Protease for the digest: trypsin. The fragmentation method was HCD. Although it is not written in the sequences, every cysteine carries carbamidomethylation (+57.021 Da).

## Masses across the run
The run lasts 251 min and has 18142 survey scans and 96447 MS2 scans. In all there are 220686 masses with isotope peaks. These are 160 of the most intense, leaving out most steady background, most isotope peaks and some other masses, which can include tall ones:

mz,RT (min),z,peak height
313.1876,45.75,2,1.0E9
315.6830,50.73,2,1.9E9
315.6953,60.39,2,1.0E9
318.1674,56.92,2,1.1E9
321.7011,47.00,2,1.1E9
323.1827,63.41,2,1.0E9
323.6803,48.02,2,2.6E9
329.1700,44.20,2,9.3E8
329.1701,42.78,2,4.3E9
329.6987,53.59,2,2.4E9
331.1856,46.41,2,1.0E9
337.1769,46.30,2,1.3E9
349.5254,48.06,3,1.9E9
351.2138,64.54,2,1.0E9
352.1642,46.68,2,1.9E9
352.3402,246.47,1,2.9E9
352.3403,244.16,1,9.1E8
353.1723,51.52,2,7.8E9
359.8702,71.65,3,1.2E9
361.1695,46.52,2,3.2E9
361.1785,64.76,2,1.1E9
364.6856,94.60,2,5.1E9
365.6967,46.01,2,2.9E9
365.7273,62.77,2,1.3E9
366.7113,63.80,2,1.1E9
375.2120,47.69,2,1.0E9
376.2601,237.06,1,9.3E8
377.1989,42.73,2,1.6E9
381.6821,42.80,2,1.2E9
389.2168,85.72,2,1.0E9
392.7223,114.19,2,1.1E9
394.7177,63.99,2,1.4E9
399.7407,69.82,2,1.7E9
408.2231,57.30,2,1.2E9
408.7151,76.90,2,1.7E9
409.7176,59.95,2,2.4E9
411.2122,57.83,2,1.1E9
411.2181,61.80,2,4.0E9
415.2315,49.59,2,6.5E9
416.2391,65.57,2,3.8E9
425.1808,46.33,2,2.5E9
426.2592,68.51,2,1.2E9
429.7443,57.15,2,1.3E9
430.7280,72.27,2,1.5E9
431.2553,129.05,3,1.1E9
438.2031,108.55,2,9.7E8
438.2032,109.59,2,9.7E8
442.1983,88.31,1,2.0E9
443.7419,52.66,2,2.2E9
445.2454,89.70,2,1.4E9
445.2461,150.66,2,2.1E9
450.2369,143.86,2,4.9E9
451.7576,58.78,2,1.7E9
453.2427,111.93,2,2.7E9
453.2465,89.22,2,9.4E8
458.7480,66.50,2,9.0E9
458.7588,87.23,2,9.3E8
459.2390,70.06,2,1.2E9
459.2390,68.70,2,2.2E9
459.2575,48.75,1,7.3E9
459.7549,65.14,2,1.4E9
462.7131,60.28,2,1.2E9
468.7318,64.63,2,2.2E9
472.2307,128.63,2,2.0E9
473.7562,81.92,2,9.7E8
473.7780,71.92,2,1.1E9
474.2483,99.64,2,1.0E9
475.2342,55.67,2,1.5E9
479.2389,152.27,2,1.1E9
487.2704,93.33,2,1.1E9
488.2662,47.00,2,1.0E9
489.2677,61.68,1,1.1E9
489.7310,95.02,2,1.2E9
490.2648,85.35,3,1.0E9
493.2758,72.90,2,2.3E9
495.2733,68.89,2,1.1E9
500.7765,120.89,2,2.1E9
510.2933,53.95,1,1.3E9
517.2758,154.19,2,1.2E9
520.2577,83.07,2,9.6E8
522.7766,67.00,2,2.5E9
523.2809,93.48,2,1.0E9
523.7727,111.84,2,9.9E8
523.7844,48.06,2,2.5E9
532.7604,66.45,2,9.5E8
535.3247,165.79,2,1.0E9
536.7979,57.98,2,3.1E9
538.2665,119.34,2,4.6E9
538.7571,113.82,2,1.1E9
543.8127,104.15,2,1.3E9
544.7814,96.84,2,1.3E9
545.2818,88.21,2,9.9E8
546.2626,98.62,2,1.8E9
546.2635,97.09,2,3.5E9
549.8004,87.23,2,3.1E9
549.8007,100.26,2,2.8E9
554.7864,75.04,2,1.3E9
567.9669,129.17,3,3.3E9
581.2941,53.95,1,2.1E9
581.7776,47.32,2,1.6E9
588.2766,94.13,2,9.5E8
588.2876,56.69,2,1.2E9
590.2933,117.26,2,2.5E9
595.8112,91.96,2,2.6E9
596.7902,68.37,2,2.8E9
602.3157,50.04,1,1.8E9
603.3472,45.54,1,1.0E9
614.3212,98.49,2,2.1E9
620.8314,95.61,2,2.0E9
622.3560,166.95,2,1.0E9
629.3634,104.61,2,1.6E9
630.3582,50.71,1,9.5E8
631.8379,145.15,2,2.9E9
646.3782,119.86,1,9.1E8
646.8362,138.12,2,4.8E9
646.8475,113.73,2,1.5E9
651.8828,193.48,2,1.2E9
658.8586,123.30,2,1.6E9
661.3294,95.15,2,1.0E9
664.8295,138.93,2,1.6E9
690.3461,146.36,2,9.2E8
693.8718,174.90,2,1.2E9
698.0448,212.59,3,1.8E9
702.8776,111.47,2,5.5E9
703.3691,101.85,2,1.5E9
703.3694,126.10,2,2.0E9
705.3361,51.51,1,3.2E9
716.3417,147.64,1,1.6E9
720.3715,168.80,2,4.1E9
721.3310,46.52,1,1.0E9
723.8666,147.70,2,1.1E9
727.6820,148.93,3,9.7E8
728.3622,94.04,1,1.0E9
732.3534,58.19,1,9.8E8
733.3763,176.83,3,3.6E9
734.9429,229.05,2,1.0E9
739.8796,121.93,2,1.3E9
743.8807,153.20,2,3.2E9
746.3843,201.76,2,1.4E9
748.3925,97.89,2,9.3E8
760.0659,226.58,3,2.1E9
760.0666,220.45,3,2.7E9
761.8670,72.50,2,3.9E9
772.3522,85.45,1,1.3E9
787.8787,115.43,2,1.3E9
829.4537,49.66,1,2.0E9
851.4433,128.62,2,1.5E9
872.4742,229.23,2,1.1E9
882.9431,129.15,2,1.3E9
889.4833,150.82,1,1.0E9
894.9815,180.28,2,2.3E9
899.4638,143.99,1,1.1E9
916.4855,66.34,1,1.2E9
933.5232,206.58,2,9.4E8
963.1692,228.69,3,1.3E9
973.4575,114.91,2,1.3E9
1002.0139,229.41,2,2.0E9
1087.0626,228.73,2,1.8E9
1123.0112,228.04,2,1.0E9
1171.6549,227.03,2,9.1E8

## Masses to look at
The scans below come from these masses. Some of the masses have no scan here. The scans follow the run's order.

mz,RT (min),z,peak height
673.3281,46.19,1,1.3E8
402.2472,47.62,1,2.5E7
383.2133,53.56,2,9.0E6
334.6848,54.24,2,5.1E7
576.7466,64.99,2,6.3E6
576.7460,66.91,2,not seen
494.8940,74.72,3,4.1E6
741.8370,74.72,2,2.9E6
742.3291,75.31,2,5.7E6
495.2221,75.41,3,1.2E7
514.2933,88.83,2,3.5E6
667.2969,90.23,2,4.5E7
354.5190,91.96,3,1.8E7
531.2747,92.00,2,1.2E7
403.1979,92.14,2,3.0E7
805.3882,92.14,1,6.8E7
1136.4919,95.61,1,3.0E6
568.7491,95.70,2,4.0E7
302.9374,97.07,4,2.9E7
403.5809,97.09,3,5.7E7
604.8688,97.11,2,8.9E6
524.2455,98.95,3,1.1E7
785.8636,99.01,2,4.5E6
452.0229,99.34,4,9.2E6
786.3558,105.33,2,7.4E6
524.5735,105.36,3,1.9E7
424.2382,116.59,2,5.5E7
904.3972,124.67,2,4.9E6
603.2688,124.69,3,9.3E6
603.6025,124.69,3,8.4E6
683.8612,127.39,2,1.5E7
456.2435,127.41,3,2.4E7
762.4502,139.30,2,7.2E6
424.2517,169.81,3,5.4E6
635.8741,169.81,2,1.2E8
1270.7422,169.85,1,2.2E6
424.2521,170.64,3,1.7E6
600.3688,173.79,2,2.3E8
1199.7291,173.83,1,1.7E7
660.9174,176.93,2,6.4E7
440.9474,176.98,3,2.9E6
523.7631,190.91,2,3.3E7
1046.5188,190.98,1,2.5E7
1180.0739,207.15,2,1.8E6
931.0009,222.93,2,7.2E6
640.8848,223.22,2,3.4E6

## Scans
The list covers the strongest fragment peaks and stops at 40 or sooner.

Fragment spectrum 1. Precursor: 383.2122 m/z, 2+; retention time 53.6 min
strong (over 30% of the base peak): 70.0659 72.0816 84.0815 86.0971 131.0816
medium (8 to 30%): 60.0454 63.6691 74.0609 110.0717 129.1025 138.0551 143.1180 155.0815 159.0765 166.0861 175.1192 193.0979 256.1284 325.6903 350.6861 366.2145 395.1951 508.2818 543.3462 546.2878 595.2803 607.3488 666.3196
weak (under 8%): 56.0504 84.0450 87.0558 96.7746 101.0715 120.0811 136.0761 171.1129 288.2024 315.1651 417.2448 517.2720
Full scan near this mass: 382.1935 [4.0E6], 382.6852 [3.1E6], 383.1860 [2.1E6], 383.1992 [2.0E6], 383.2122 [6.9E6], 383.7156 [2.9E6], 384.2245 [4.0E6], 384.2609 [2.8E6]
First choice: SAVIM[+15.9949]TK
Assignment confidence: 40%
Identified fragments:
mz,ion
60.0454,a1
72.0816,Imm-V
74.0609,Imm-T
84.0815,Imm-K-NH3
86.0971,Imm-L/I
129.1025,y1-H2O
131.0816,a2
143.1180,internal AV-CO
159.0765,b2
171.1129,internal AV
395.1951,y3
508.2818,y4
543.3462,y5-CH4SO
607.3488,y5

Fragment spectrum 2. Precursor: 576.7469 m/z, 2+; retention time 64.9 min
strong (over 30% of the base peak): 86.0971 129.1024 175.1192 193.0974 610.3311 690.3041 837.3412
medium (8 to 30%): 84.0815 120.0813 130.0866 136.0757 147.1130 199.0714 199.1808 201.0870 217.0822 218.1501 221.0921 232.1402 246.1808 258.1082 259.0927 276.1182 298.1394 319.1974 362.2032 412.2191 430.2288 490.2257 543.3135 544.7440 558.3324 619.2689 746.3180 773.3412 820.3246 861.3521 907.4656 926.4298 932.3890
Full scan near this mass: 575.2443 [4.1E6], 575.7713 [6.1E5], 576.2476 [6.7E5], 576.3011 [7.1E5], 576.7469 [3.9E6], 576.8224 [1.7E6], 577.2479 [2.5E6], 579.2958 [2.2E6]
First choice: DTVM[+15.9949]AEAEDR
Assignment confidence: 99%
Identified fragments:
mz,ion
175.1192,y1
199.0714,b2-H2O
217.0822,b2
298.1394,b3-H2O
490.2257,y4
544.7440,prec-CH4SO^2+
619.2689,y5
690.3041,y6
773.3412,y7-CH4SO
837.3412,y7

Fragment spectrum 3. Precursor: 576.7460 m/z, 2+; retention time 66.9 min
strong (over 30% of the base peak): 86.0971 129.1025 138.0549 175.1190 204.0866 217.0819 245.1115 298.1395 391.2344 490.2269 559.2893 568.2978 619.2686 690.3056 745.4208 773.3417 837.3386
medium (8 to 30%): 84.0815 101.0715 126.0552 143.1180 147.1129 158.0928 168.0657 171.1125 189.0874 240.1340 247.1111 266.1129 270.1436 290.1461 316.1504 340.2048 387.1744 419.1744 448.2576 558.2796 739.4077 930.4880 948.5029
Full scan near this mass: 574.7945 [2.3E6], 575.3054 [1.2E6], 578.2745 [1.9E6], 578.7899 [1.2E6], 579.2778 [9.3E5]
The same precursor as scan 2, but 2 min later. Recurring here: scan 2's b2, y1, y4, y5, y6 and y7.
First choice: DTVM[+15.9949]AEAEDR
Assignment confidence: 99%
Identified fragments:
mz,ion
158.0928,y1-NH3
175.1190,y1
189.0874,a2
217.0819,b2
290.1461,y2
298.1395,b3-H2O
316.1504,b3
387.1744,y7-CH4SO^2+
419.1744,y7^2+
490.2269,y4
619.2686,y5
690.3056,y6
773.3417,y7-CH4SO
837.3386,y7

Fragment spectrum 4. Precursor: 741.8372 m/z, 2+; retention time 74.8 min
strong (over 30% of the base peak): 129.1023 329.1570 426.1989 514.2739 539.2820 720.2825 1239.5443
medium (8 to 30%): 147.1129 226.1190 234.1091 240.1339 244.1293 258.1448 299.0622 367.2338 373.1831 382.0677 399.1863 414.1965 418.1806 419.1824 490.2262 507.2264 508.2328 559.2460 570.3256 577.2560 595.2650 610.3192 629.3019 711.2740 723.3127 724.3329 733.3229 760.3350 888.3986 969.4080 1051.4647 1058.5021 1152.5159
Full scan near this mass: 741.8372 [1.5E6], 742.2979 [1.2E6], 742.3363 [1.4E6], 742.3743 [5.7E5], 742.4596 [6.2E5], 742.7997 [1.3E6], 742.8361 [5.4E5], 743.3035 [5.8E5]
First choice: DKSTYQMDPANGR
Assignment confidence: 99%
Identified fragments:
mz,ion
226.1190,b2-H2O
244.1293,b2
329.1570,y3-NH3
414.1965,b4-H2O
419.1824,b7-NH3^2+
514.2739,y5
577.2560,b5-H2O
629.3019,y6
733.3229,prec-NH3^2+
760.3350,y7
888.3986,y8
969.4080,b8
1051.4647,y9
1152.5159,y10
1239.5443,y11

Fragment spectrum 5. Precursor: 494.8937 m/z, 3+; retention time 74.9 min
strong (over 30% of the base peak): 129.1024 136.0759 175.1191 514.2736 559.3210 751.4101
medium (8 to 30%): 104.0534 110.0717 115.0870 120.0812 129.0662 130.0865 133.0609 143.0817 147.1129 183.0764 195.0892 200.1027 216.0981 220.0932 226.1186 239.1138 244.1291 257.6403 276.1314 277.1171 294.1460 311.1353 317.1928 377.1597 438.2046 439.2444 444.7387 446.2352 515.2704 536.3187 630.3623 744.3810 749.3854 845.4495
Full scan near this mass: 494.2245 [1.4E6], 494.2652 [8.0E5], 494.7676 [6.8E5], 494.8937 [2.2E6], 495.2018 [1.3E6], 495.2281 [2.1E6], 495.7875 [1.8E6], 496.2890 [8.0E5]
First choice: DKSTYQMDPANGR
Assignment confidence: 90%
Identified fragments:
mz,ion
104.0534,Imm-M
136.0759,Imm-Y
175.1191,y1
226.1186,b2-H2O
244.1291,b2
257.6403,y5^2+
514.2736,y5

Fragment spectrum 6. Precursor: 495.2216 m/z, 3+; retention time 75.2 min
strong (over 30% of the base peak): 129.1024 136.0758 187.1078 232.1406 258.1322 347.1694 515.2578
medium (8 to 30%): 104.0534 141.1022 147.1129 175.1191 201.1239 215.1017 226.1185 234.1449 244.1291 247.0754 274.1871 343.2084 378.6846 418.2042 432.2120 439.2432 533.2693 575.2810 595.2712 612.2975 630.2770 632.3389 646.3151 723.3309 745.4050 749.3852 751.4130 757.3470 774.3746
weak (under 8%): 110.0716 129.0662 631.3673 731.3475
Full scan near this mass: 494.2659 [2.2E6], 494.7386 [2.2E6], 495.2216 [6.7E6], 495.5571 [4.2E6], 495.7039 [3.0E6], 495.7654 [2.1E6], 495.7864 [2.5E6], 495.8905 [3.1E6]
Relative to scan 5, this peptide measures about 0.98 Da heavier. Shared peaks include scan 5's b2 and y1. Shifted by that mass, divided by the ion's charge: scan 5's y5 to 515.2578, y5^2+ to 258.1322.
First choice: DKSTYQMDPAN[+0.9840]GR
Assignment confidence: 99%
Identified fragments:
mz,ion
104.0534,Imm-M
136.0758,Imm-Y
175.1191,y1
226.1185,b2-H2O
232.1406,y2
244.1291,b2
247.0754,internal MD
258.1322,y5^2+
347.1694,y3
418.2042,y4
432.2120,b4
515.2578,y5
595.2712,b5
723.3309,b6

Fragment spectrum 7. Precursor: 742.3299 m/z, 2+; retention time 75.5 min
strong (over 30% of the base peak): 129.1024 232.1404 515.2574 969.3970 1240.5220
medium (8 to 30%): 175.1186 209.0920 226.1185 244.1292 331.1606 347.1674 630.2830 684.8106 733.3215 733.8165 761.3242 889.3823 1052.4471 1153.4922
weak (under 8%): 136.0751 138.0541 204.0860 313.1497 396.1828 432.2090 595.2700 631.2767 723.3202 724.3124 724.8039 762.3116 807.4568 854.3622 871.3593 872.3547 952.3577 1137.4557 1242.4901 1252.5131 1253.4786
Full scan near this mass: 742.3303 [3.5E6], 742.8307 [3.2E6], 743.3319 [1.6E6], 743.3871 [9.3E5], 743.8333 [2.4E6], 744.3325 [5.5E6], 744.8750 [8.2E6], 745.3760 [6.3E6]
Same neutral mass as scan 6, at another charge and at about the same time. Shared peaks include that scan's b2, b4, b5, y1, y2, y3 and y5.
First choice: DKSTYQMDPAN[+0.9840]GR
Assignment confidence: 99%
Identified fragments:
mz,ion
136.0751,Imm-Y
175.1186,y1
226.1185,b2-H2O
232.1404,y2
244.1292,b2
313.1497,b3-H2O
331.1606,b3
347.1674,y3
432.2090,b4
515.2574,y5
595.2700,b5
630.2830,y6
684.8106,y12^2+
733.3215,prec-H2O^2+
733.8165,prec-NH3^2+
761.3242,y7
854.3622,b7
872.3547,y8-NH3
889.3823,y8
969.3970,b8
1052.4471,y9
1153.4922,y10
1240.5220,y11
1252.5131,b11

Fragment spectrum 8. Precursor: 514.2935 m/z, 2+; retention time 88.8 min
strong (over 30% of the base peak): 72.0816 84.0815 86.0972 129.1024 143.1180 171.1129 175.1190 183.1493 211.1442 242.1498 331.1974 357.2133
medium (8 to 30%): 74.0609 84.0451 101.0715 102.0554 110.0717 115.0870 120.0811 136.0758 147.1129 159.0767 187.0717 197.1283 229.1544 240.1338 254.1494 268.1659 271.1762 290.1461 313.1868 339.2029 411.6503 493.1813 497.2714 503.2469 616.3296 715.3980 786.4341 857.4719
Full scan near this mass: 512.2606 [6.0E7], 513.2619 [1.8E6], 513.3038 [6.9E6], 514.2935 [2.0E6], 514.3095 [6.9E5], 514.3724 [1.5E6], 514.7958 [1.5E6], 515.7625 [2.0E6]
First choice: VAAAVLGDPSK
Assignment confidence: 99%
Identified fragments:
mz,ion
72.0816,Imm-V
84.0815,Imm-K-NH3
86.0972,Imm-L/I
129.1024,y1-H2O
143.1180,a2
147.1129,y1
171.1129,b2
242.1498,b3
313.1868,b4
331.1974,y3
503.2469,y5
616.3296,y6
715.3980,y7
786.4341,y8
857.4719,y9

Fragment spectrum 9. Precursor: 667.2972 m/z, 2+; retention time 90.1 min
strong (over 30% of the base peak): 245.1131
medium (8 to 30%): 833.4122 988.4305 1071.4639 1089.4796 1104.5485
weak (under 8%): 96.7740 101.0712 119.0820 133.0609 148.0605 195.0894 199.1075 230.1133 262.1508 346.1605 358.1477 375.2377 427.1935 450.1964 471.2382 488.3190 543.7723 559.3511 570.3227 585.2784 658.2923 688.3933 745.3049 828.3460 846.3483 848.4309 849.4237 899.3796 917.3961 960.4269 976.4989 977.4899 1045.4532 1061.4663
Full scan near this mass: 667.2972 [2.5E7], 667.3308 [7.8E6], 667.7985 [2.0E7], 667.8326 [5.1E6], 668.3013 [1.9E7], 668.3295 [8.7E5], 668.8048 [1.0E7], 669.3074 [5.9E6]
First choice: GHYLNCTAATPE
Assignment confidence: 99%
Identified fragments:
mz,ion
148.0605,y1
195.0894,b2
199.1075,internal TP
245.1131,y2
346.1605,y3
358.1477,b3
450.1964,b8-H2O^2+
471.2382,b4
585.2784,b5
658.2923,prec-H2O^2+
745.3049,b6
828.3460,b7-H2O
846.3483,b7
899.3796,b8-H2O
917.3961,b8
988.4305,b9
1071.4639,b10-H2O
1089.4796,b10

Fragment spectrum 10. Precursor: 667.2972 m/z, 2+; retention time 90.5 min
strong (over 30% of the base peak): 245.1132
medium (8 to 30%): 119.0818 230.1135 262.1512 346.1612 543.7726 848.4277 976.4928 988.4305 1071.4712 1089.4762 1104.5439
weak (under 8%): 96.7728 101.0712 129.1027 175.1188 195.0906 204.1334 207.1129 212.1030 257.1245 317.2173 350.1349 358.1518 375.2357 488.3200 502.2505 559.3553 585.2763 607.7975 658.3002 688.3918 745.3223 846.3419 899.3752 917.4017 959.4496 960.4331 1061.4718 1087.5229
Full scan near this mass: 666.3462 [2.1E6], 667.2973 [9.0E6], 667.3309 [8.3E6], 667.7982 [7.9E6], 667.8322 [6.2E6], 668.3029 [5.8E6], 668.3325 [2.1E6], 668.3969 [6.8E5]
Same precursor as scan 9 and at about the same time. Recurring here: that scan's b5, b6, b7, b8, b9, b10, y2 and y3.
First choice: GHYLNCTAATPE
Assignment confidence: 99%
Identified fragments:
mz,ion
195.0906,b2
245.1132,y2
346.1612,y3
358.1518,b3
585.2763,b5
658.3002,prec-H2O^2+
745.3223,b6
846.3419,b7
899.3752,b8-H2O
917.4017,b8
960.4331,a9
988.4305,b9
1071.4712,b10-H2O
1089.4762,b10

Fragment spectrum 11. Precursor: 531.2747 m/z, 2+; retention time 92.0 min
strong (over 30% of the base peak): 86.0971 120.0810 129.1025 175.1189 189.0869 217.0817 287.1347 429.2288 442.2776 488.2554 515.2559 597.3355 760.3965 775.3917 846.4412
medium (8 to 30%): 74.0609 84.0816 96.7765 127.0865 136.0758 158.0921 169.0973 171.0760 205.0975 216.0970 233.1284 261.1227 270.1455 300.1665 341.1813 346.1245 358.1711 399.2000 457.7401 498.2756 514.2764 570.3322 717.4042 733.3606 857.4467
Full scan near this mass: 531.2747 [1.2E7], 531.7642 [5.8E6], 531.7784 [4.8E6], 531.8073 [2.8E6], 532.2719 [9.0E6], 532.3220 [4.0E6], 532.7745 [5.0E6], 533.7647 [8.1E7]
First choice: FGPYVVHDK
Assignment confidence: 99%
Identified fragments:
mz,ion
84.0816,Imm-K-NH3
120.0810,Imm-F
129.1025,y1-H2O
136.0758,Imm-Y
205.0975,b2
399.2000,y3
429.2288,y7^2+
457.7401,y8^2+
498.2756,y4
597.3355,y5
760.3965,y6
857.4467,y7

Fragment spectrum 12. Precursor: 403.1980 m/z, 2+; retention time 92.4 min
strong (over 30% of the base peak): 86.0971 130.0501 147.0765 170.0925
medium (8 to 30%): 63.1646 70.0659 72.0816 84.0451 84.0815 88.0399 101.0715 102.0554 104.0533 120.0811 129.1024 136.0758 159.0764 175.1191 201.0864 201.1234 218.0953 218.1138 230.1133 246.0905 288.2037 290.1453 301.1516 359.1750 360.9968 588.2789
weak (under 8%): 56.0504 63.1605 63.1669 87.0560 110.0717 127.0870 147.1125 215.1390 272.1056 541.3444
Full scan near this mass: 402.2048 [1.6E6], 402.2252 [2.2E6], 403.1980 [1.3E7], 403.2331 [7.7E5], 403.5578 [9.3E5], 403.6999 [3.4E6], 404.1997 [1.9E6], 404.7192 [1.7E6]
First choice: NMITGAAQ
Assignment confidence: 95%
Identified fragments:
mz,ion
84.0451,Imm-Q-NH3
86.0971,Imm-L/I
87.0560,a1
101.0715,Imm-Q
104.0533,Imm-M
130.0501,y1-NH3
147.0765,y1
159.0764,internal TG
201.0864,y2-NH3
215.1390,internal IT
218.0953,a2
218.1138,y2
230.1133,internal TGA
246.0905,b2
301.1516,internal TGAA
359.1750,b3
588.2789,b6

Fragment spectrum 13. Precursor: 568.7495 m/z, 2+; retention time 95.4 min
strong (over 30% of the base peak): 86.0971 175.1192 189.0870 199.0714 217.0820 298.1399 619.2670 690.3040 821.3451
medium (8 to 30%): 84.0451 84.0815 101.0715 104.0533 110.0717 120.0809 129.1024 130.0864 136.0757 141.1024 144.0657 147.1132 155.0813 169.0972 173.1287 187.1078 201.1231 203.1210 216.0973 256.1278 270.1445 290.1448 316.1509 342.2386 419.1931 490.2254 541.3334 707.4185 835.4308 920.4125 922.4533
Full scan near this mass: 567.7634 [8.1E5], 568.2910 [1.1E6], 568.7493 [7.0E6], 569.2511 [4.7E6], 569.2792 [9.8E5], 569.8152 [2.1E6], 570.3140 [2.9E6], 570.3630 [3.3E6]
Compared with scan 3, the neutral mass is about 15.99 Da lighter. Recurring here: that scan's b2, b3, y1, y2, y4, y5 and y6. Moved by the same mass: scan 3's y7 to 821.3451.
First choice: DTVMAEAEDR
Assignment confidence: 99%
Identified fragments:
mz,ion
84.0451,Imm-E-H2O
104.0533,Imm-M
173.1287,internal TV-CO
175.1192,y1
189.0870,a2
199.0714,b2-H2O
201.1231,internal TV
217.0820,b2
290.1448,y2
298.1399,b3-H2O
316.1509,b3
419.1931,y3
490.2254,y4
619.2670,y5
690.3040,y6
821.3451,y7
920.4125,y8

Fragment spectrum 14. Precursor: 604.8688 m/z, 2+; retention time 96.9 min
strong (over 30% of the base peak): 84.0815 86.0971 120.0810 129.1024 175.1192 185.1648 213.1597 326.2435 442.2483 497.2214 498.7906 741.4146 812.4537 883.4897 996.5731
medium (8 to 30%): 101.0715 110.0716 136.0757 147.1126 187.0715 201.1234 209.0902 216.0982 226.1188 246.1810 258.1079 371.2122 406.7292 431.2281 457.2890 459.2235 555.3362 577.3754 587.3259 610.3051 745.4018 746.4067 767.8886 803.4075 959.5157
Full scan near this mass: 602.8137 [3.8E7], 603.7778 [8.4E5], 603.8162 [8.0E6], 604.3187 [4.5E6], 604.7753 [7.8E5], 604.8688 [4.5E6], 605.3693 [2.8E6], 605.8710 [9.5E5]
First choice: VLLAAHFGRPK
Assignment confidence: 99%
Identified fragments:
mz,ion
84.0815,Imm-K-NH3
86.0971,Imm-L/I
110.0716,Imm-H
120.0810,Imm-F
129.1024,y1-H2O
147.1126,y1
185.1648,a2
213.1597,b2
326.2435,b3
371.2122,y6^2+
406.7292,y7^2+
442.2483,y8^2+
457.2890,y4
498.7906,y9^2+
555.3362,y10^2+
587.3259,y5-NH3
741.4146,y6
812.4537,y7
883.4897,y8
996.5731,y9

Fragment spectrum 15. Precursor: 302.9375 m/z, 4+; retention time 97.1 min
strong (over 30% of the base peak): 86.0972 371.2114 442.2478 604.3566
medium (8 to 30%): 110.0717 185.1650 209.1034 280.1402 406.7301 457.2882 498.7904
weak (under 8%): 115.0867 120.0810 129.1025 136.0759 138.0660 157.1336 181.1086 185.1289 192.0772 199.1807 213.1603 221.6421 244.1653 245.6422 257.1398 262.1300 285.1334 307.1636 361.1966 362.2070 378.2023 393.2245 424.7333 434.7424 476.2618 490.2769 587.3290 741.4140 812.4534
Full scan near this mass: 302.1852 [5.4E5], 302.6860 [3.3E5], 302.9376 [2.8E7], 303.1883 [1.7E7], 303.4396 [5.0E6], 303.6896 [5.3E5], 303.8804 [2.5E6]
The same neutral mass as scan 14, in a different charge state and at about the same time. Shared peaks include scan 14's b2, y4, y6, y6^2+, y7, y7^2+, y8^2+ and y9^2+.
First choice: VLLAAHFGRPK
Assignment confidence: 99%
Identified fragments:
mz,ion
86.0972,Imm-L/I
110.0717,Imm-H
120.0810,Imm-F
129.1025,y1-H2O
157.1336,internal LA-CO
181.1086,internal AH-CO
185.1289,internal LA
185.1650,a2
209.1034,internal AH
213.1603,b2
244.1653,y2
257.1398,internal HF-CO
280.1402,internal AAH
285.1334,internal HF
361.1966,internal FGR
371.2114,y6^2+
393.2245,internal LAAH
406.7301,y7^2+
442.2478,y8^2+
457.2882,y4
490.2769,y9-NH3^2+
498.7904,y9^2+
587.3290,y5-NH3
604.3566,y5
741.4140,y6
812.4534,y7

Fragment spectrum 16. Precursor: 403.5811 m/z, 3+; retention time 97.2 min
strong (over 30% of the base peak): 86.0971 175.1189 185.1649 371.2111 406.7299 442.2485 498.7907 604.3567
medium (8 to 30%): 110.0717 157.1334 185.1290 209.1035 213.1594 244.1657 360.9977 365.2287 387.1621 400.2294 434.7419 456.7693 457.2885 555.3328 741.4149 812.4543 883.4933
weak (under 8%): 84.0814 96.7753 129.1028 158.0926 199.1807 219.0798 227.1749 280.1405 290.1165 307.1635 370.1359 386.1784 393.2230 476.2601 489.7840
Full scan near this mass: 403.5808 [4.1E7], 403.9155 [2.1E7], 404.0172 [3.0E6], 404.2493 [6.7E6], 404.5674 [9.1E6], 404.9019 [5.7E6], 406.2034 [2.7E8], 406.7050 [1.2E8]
Same neutral mass as scan 15, in a different charge state and at about the same time. The peaks in common include that scan's y4, y5, y6, y6^2+, y7, y7^2+, y8^2+ and y9^2+.
First choice: VLLAAHFGRPK
Assignment confidence: 99%
Identified fragments:
mz,ion
84.0814,Imm-K-NH3
86.0971,Imm-L/I
110.0717,Imm-H
129.1028,y1-H2O
157.1334,internal LA-CO
185.1290,internal LA
185.1649,a2
199.1807,internal LL-CO
209.1035,internal AH
213.1594,b2
227.1749,internal LL
244.1657,y2
280.1405,internal AAH
371.2111,y6^2+
393.2230,internal LAAH
406.7299,y7^2+
442.2485,y8^2+
457.2885,y4
498.7907,y9^2+
555.3328,y10^2+
604.3567,y5
741.4149,y6
812.4543,y7
883.4933,y8

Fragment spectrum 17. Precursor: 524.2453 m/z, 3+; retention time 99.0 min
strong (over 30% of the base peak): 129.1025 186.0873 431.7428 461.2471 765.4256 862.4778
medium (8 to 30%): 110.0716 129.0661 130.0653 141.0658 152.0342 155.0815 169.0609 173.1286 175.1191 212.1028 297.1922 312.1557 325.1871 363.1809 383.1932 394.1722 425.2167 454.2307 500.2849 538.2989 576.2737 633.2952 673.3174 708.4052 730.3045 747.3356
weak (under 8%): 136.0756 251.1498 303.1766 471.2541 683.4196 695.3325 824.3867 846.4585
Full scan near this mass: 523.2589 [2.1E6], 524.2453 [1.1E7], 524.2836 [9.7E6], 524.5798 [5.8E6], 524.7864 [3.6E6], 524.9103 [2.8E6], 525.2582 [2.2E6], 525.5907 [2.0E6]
First choice: GVLHCWANGDGTQR
Assignment confidence: 90%
Identified fragments:
mz,ion
110.0716,Imm-H
129.1025,a2
175.1191,y1
303.1766,y2
461.2471,y4
576.2737,y5
633.2952,y6
730.3045,y7-NH3
747.3356,y7
824.3867,b7

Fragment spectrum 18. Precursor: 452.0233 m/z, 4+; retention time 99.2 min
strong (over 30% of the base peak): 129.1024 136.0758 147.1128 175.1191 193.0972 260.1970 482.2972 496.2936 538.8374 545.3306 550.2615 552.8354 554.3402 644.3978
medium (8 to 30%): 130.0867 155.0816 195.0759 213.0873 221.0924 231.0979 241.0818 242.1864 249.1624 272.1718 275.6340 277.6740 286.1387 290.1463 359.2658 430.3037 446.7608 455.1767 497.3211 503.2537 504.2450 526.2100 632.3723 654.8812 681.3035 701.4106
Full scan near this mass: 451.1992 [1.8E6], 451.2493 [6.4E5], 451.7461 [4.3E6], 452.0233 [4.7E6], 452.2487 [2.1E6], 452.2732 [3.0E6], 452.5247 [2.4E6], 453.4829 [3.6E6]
First choice: RTPLRPGGGVIFGPKPR
Assignment confidence: 90%
Identified fragments:
mz,ion
175.1191,y1
249.1624,y4^2+
272.1718,y2
277.6740,y5^2+
446.7608,b9^2+
496.2936,b10^2+
497.3211,y4
552.8354,b11^2+
554.3402,y5
654.8812,b13^2+
701.4106,y6

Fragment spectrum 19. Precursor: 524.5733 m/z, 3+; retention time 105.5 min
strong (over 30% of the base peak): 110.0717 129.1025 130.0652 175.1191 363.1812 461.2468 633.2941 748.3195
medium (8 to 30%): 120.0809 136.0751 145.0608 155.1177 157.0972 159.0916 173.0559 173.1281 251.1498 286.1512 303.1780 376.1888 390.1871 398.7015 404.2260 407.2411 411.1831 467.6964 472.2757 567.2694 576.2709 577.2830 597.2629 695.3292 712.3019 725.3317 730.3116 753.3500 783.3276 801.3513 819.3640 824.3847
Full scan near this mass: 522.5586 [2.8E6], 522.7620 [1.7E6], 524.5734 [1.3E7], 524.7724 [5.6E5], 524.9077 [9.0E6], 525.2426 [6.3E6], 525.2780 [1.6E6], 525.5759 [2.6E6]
Against scan 17, this peptide measures about 0.98 Da heavier. The peaks in common include that scan's b7, y1, y2, y4, y5 and y6. Shifted by that mass: that scan's y7 to 748.3195.
First choice: GVLHCWAN[+0.9840]GDGTQR
Assignment confidence: 99%
Identified fragments:
mz,ion
110.0717,Imm-H
129.1025,a2
145.0608,internal N[+0.9840]G-CO
157.0972,b2
159.0916,Imm-W
173.0559,internal N[+0.9840]G
175.1191,y1
251.1498,internal LH
286.1512,y2-NH3
303.1780,y2
404.2260,y3
407.2411,b4
411.1831,internal LHC
461.2468,y4
567.2694,b5
576.2709,y5
597.2629,internal LHCW
633.2941,y6
730.3116,y7-H2O
748.3195,y7
753.3500,b6
801.3513,y8-H2O
819.3640,y8
824.3847,b7

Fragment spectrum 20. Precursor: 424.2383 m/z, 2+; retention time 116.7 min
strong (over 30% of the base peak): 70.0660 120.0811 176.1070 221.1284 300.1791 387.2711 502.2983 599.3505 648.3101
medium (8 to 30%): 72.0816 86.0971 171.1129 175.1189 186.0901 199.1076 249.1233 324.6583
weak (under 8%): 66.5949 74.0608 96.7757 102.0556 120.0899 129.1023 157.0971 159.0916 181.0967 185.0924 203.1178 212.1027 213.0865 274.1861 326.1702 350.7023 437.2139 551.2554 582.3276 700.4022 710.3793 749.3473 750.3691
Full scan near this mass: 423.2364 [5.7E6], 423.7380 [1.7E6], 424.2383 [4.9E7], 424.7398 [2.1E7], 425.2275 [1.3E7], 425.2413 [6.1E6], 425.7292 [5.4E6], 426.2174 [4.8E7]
First choice: FTPDLVR
Assignment confidence: 99%
Identified fragments:
mz,ion
70.0660,Imm-P
72.0816,Imm-V
74.0608,Imm-T
86.0971,Imm-L/I
120.0811,Imm-F
171.1129,internal TP-CO
175.1189,y1
181.0967,internal TP-H2O
185.0924,internal PD-CO
199.1076,internal TP
213.0865,internal PD
221.1284,a2
249.1233,b2
274.1861,y2
300.1791,y5^2+
326.1702,internal PDL
350.7023,y6^2+
387.2711,y3
502.2983,y4
582.3276,y5-NH3
599.3505,y5
700.4022,y6

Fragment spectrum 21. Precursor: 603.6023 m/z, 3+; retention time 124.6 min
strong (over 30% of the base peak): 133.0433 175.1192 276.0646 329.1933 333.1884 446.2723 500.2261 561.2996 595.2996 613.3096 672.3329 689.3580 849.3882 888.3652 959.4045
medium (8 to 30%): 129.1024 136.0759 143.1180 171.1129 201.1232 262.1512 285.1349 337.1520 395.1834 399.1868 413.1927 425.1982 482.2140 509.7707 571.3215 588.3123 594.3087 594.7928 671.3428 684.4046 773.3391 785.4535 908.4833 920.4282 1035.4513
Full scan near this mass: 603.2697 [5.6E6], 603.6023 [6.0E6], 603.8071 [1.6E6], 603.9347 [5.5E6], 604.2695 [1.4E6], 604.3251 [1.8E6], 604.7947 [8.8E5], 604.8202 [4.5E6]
First choice: HFQSLCDACQALSDR selected as M+1
Assignment confidence: 99%
Identified fragments:
mz,ion
133.0433,Imm-C(cam)
175.1192,y1
201.1232,internal SL
276.0646,internal CD
285.1349,b2
395.1834,b3-H2O
413.1927,b3
425.1982,y7^2+
482.2140,b4-H2O
500.2261,b4
561.2996,y5
595.2996,b5-H2O
613.3096,b5
671.3428,y6-H2O
672.3329,y6-NH3
689.3580,y6
773.3391,b6
849.3882,y7
888.3652,b7
920.4282,y8
959.4045,b8
1035.4513,y9

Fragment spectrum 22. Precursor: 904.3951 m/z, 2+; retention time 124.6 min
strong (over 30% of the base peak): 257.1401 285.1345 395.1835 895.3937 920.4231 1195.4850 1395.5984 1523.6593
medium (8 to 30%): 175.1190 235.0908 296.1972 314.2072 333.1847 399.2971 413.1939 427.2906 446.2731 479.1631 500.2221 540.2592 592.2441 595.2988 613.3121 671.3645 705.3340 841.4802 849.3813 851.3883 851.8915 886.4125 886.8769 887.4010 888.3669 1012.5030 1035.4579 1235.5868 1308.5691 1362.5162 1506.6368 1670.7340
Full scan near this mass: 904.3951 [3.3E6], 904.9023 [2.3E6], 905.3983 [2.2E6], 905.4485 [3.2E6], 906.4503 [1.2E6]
First choice: HFQSLCDACQALSDR
Assignment confidence: 99%
Identified fragments:
mz,ion
175.1190,y1
257.1401,a2
285.1345,b2
395.1835,b3-H2O
413.1939,b3
500.2221,b4
595.2988,b5-H2O
613.3121,b5
849.3813,y7
888.3669,b7
895.3937,prec-H2O^2+
920.4231,y8
1035.4579,y9
1195.4850,y10
1308.5691,y11
1395.5984,y12
1506.6368,y13-NH3
1523.6593,y13
1670.7340,y14

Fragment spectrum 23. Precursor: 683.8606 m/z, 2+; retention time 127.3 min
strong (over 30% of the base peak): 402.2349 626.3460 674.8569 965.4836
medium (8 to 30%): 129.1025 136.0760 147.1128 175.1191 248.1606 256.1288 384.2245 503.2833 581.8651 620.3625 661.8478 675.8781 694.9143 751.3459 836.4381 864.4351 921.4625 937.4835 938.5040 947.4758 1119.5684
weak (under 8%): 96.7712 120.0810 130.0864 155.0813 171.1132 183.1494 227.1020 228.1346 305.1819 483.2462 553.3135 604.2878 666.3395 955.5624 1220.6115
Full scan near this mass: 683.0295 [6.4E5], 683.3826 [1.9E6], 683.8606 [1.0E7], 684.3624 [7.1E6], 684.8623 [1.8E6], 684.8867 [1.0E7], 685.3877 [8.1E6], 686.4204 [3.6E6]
First choice: DRGQFFITPGTK
Assignment confidence: 99%
Identified fragments:
mz,ion
120.0810,Imm-F
129.1025,y1-H2O
130.0864,y1-NH3
147.1128,y1
155.0813,internal PG
248.1606,y2
256.1288,internal TPG
305.1819,y3
384.2245,y4-H2O
402.2349,y4
483.2462,b8^2+
503.2833,y5
604.2878,b5
626.3460,y11^2+
674.8569,prec-H2O^2+
751.3459,b6
836.4381,a7
864.4351,b7
937.4835,a8
947.4758,b8-H2O
965.4836,b8
1119.5684,b10
1220.6115,b11

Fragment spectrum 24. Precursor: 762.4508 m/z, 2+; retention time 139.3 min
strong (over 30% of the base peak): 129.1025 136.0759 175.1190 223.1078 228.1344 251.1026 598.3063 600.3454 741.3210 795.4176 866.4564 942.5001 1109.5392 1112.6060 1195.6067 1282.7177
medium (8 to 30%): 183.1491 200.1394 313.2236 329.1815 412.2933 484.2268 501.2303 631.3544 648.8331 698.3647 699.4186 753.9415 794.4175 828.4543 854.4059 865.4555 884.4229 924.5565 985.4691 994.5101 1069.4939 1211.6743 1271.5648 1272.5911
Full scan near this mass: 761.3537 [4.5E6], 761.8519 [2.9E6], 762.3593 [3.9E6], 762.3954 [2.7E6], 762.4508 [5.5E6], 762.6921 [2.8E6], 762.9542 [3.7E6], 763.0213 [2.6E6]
First choice: KLAVGINEVPSGLAR
Assignment confidence: 99%
Identified fragments:
mz,ion
175.1190,y1
228.1344,internal AVG
313.2236,b3
329.1815,internal SGLA
412.2933,b4
600.3454,y6
631.3544,b13-NH3^2+
699.4186,y7
753.9415,prec-NH3^2+
828.4543,y8
924.5565,b9
942.5001,y9
1112.6060,y11
1211.6743,y12
1282.7177,y13

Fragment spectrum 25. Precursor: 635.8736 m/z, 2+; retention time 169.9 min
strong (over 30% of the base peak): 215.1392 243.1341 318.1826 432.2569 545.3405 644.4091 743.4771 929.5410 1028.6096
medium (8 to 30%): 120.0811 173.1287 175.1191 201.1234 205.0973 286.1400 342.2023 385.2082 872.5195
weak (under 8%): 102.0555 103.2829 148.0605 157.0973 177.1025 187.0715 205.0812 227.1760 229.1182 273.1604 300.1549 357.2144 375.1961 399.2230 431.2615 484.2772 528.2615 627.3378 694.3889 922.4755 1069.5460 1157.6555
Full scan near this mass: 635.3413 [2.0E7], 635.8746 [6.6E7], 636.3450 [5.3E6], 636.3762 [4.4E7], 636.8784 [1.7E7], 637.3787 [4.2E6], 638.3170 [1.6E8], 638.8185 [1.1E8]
First choice: LEVGEVVLGTVR
Assignment confidence: 99%
Identified fragments:
mz,ion
102.0555,Imm-E
157.0973,internal VG
173.1287,internal TV-CO
175.1191,y1
187.0715,internal GE
201.1234,internal TV
215.1392,a2
229.1182,internal EV
243.1341,b2
286.1400,internal EVG
342.2023,b3
385.2082,internal VGEV
399.2230,b4
432.2569,y4
528.2615,b5
545.3405,y5
627.3378,b6
644.4091,y6
743.4771,y7
872.5195,y8
929.5410,y9
1028.6096,y10
1157.6555,y11

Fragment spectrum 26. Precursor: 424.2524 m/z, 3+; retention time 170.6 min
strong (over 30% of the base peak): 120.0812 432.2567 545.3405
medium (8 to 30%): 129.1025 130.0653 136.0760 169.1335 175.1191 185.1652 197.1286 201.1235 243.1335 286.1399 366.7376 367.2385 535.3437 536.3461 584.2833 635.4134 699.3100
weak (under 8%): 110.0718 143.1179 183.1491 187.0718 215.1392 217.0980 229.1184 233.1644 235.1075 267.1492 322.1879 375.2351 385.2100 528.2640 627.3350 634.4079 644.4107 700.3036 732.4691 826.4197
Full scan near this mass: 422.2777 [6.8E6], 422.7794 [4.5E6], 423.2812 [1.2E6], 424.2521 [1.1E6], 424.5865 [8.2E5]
Same neutral mass as scan 25, at another charge. The peaks in common include that scan's b2, b5, b6, y1, y4, y5 and y6.
First choice: LEVGEVVLGTVR
Assignment confidence: 99%
Identified fragments:
mz,ion
175.1191,y1
215.1392,a2
243.1335,b2
286.1399,internal EVG
375.2351,y3
385.2100,internal VGEV
432.2567,y4
528.2640,b5
545.3405,y5
627.3350,b6
644.4107,y6

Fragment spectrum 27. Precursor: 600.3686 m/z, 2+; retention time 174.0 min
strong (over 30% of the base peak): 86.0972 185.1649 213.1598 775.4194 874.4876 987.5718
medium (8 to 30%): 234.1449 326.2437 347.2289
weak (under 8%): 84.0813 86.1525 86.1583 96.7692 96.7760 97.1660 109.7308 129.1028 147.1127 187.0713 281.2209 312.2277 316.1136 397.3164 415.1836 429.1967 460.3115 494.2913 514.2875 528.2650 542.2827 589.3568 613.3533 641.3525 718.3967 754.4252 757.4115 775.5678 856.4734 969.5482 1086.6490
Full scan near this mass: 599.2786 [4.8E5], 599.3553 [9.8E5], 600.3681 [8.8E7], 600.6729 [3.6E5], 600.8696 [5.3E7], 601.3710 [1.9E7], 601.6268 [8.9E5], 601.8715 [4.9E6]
First choice: LVIVAEEVLSK
Assignment confidence: 99%
Identified fragments:
mz,ion
84.0813,Imm-K-NH3
86.0972,Imm-L/I
129.1028,y1-H2O
147.1127,y1
185.1649,a2
213.1598,b2
234.1449,y2
312.2277,internal VIV
326.2437,b3
347.2289,y3
429.1967,internal VAEE
494.2913,y9^2+
757.4115,y7-H2O
775.4194,y7
856.4734,y8-H2O
874.4876,y8
987.5718,y9
1086.6490,y10

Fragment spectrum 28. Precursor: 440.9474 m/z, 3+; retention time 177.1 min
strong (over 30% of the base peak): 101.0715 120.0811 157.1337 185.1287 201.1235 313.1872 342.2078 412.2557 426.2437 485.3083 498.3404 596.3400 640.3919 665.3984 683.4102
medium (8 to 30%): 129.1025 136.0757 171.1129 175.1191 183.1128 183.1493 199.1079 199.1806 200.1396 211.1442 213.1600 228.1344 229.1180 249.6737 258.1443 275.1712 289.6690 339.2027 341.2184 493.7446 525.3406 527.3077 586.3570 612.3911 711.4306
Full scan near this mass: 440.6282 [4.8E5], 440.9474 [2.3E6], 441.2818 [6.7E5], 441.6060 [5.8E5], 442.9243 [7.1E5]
First choice: AIQVLIPTPLQK
Assignment confidence: 99%
Identified fragments:
mz,ion
101.0715,Imm-Q
129.1025,y1-H2O
157.1337,a2
171.1129,internal PT-CO
183.1493,internal IP-CO
185.1287,b2
199.1079,internal PT
200.1396,internal QV-CO
211.1442,internal IP
213.1600,internal VL
228.1344,internal QV
258.1443,y2-NH3
275.1712,y2
313.1872,b3
339.2027,internal PLQ
341.2184,internal IQV
342.2078,y6^2+
412.2557,b4
485.3083,y4
525.3406,b5
586.3570,y5
665.3984,y6-H2O
683.4102,y6

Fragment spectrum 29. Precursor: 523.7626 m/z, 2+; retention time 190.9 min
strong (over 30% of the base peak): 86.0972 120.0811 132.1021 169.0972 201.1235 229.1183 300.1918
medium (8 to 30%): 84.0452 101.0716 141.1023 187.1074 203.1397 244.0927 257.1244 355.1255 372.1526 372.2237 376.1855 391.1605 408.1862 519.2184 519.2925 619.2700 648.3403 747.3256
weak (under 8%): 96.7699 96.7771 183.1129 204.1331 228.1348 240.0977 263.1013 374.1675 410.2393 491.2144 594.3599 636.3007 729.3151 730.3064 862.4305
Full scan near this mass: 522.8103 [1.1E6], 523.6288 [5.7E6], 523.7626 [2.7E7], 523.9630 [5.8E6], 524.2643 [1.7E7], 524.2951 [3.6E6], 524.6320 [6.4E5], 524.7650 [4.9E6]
First choice: DLFDQQPAL
Assignment confidence: 99%
Identified fragments:
mz,ion
84.0452,Imm-Q-NH3
86.0972,Imm-L/I
101.0716,Imm-Q
120.0811,Imm-F
132.1021,y1
141.1023,internal PA-CO
169.0972,internal PA
201.1235,a2
203.1397,y2
229.1183,b2
244.0927,internal DQ
257.1244,internal QQ
263.1013,internal FD
300.1918,y3
372.1526,internal DQQ
376.1855,b3
391.1605,internal FDQ
410.2393,y4-H2O
491.2144,b4
519.2184,internal FDQQ
619.2700,b5
729.3151,b6-H2O
730.3064,b6-NH3
747.3256,b6

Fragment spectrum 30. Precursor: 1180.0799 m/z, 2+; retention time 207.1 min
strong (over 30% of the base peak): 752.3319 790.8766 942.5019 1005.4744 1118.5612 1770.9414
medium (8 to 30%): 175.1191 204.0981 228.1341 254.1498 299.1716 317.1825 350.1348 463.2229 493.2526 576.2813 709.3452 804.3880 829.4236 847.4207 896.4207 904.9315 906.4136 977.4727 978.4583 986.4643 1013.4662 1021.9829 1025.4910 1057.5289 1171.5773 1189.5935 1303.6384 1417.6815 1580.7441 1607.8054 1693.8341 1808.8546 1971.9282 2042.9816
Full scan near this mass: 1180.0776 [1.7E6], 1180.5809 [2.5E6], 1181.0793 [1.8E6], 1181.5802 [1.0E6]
First choice: ANHGISGDPGVIANNYIDYAINA
Assignment confidence: 99%
Identified fragments:
mz,ion
204.0981,y2
228.1341,internal IN
254.1498,internal PGV
299.1716,y3-H2O
317.1825,y3
350.1348,internal DYA
493.2526,b5
709.3452,b15^2+
752.3319,b8
790.8766,b16^2+
847.4207,b17^2+
896.4207,b18-NH3^2+
904.9315,b18^2+
906.4136,b10
986.4643,b19^2+
1005.4744,b11
1013.4662,b20-NH3^2+
1021.9829,b20^2+
1118.5612,b12
1189.5935,b13
1303.6384,b14
1417.6815,b15
1580.7441,b16
1607.8054,y15
1693.8341,b17
1808.8546,b18
1971.9282,b19

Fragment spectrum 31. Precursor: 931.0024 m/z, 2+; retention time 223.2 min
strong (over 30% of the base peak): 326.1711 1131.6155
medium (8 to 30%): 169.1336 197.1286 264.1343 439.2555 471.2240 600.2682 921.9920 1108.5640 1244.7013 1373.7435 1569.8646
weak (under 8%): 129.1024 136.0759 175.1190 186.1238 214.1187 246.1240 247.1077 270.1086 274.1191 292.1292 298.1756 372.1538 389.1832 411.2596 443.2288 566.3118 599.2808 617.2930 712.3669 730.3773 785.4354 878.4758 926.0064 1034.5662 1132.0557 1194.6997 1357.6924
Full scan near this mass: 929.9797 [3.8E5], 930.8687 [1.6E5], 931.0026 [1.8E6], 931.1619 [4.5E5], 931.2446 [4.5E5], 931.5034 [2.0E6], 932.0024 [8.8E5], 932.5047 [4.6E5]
First choice: QYPVEIPGVSNLEFLR
Assignment confidence: 99%
Identified fragments:
mz,ion
136.0759,Imm-Y
169.1336,internal PV-CO
175.1190,y1
197.1286,internal PV
264.1343,a2
274.1191,b2-H2O
292.1292,b2
326.1711,internal PVE
372.1538,b3-NH3
389.1832,b3
439.2555,internal PVEI
471.2240,b4-NH3
566.3118,y10^2+
599.2808,b5-H2O
600.2682,b5-NH3
617.2930,b5
712.3669,b6-H2O
730.3773,b6
785.4354,y14^2+
878.4758,y7
921.9920,prec-H2O^2+
1034.5662,y9
1131.6155,y10
1244.7013,y11
1373.7435,y12
1569.8646,y14

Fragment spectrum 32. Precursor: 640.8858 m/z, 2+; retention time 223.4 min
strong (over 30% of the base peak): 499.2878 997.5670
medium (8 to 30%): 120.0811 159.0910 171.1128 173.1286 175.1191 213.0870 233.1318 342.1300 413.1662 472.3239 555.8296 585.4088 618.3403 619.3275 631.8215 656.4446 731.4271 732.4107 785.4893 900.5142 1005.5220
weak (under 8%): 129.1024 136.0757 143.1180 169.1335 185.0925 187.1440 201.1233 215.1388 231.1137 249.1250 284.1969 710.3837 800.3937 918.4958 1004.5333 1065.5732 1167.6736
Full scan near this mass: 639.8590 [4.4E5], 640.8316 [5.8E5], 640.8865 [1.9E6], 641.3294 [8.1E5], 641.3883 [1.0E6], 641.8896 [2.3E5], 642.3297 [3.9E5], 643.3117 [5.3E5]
First choice: LGLPDEALALLR
Assignment confidence: 99%
Identified fragments:
mz,ion
143.1180,a2
171.1128,b2
175.1191,y1
185.0925,internal PD-CO
213.0870,internal PD
284.1969,b3
342.1300,internal PDE
413.1662,internal PDEA
472.3239,y4
499.2878,y9^2+
555.8296,y10^2+
585.4088,y5
656.4446,y6
785.4893,y7
900.5142,y8
997.5670,y9
1167.6736,y11

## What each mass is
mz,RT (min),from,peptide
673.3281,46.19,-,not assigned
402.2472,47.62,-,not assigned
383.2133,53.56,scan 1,SAVIM[+15.9949]TK (only a guess)
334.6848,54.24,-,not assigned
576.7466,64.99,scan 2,DTVM[+15.9949]AEAEDR
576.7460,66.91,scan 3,DTVM[+15.9949]AEAEDR
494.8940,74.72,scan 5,DKSTYQMDPANGR
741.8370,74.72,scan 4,DKSTYQMDPANGR
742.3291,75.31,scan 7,DKSTYQMDPAN[+0.9840]GR
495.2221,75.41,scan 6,DKSTYQMDPAN[+0.9840]GR
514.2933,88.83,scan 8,VAAAVLGDPSK
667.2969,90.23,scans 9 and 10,GHYLNCTAATPE
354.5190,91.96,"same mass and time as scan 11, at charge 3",FGPYVVHDK
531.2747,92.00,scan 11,FGPYVVHDK
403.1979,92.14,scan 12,NMITGAAQ
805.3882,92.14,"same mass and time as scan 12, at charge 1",NMITGAAQ
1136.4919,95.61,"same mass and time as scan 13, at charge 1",DTVMAEAEDR
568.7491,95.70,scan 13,DTVMAEAEDR
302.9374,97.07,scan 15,VLLAAHFGRPK
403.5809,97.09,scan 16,VLLAAHFGRPK
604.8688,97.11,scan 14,VLLAAHFGRPK
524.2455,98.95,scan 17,GVLHCWANGDGTQR
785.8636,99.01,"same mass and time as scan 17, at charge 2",GVLHCWANGDGTQR
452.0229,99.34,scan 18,RTPLRPGGGVIFGPKPR
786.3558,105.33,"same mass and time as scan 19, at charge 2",GVLHCWAN[+0.9840]GDGTQR
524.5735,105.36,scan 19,GVLHCWAN[+0.9840]GDGTQR
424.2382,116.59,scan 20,FTPDLVR
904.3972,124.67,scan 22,HFQSLCDACQALSDR
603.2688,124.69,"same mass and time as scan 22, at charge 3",HFQSLCDACQALSDR
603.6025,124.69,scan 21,HFQSLCDACQALSDR selected as M+1
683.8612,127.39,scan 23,DRGQFFITPGTK
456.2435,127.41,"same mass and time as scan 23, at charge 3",DRGQFFITPGTK
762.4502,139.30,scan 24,KLAVGINEVPSGLAR
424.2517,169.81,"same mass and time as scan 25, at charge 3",LEVGEVVLGTVR
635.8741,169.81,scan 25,LEVGEVVLGTVR
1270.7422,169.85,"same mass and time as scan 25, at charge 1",LEVGEVVLGTVR
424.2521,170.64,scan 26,LEVGEVVLGTVR
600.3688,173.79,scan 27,LVIVAEEVLSK
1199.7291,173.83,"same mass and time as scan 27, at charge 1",LVIVAEEVLSK
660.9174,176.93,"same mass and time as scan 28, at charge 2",AIQVLIPTPLQK
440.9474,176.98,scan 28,AIQVLIPTPLQK
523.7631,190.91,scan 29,DLFDQQPAL
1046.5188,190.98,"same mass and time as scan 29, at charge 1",DLFDQQPAL
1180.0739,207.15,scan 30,ANHGISGDPGVIANNYIDYAINA
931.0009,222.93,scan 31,QYPVEIPGVSNLEFLR
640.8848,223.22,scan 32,LGLPDEALALLR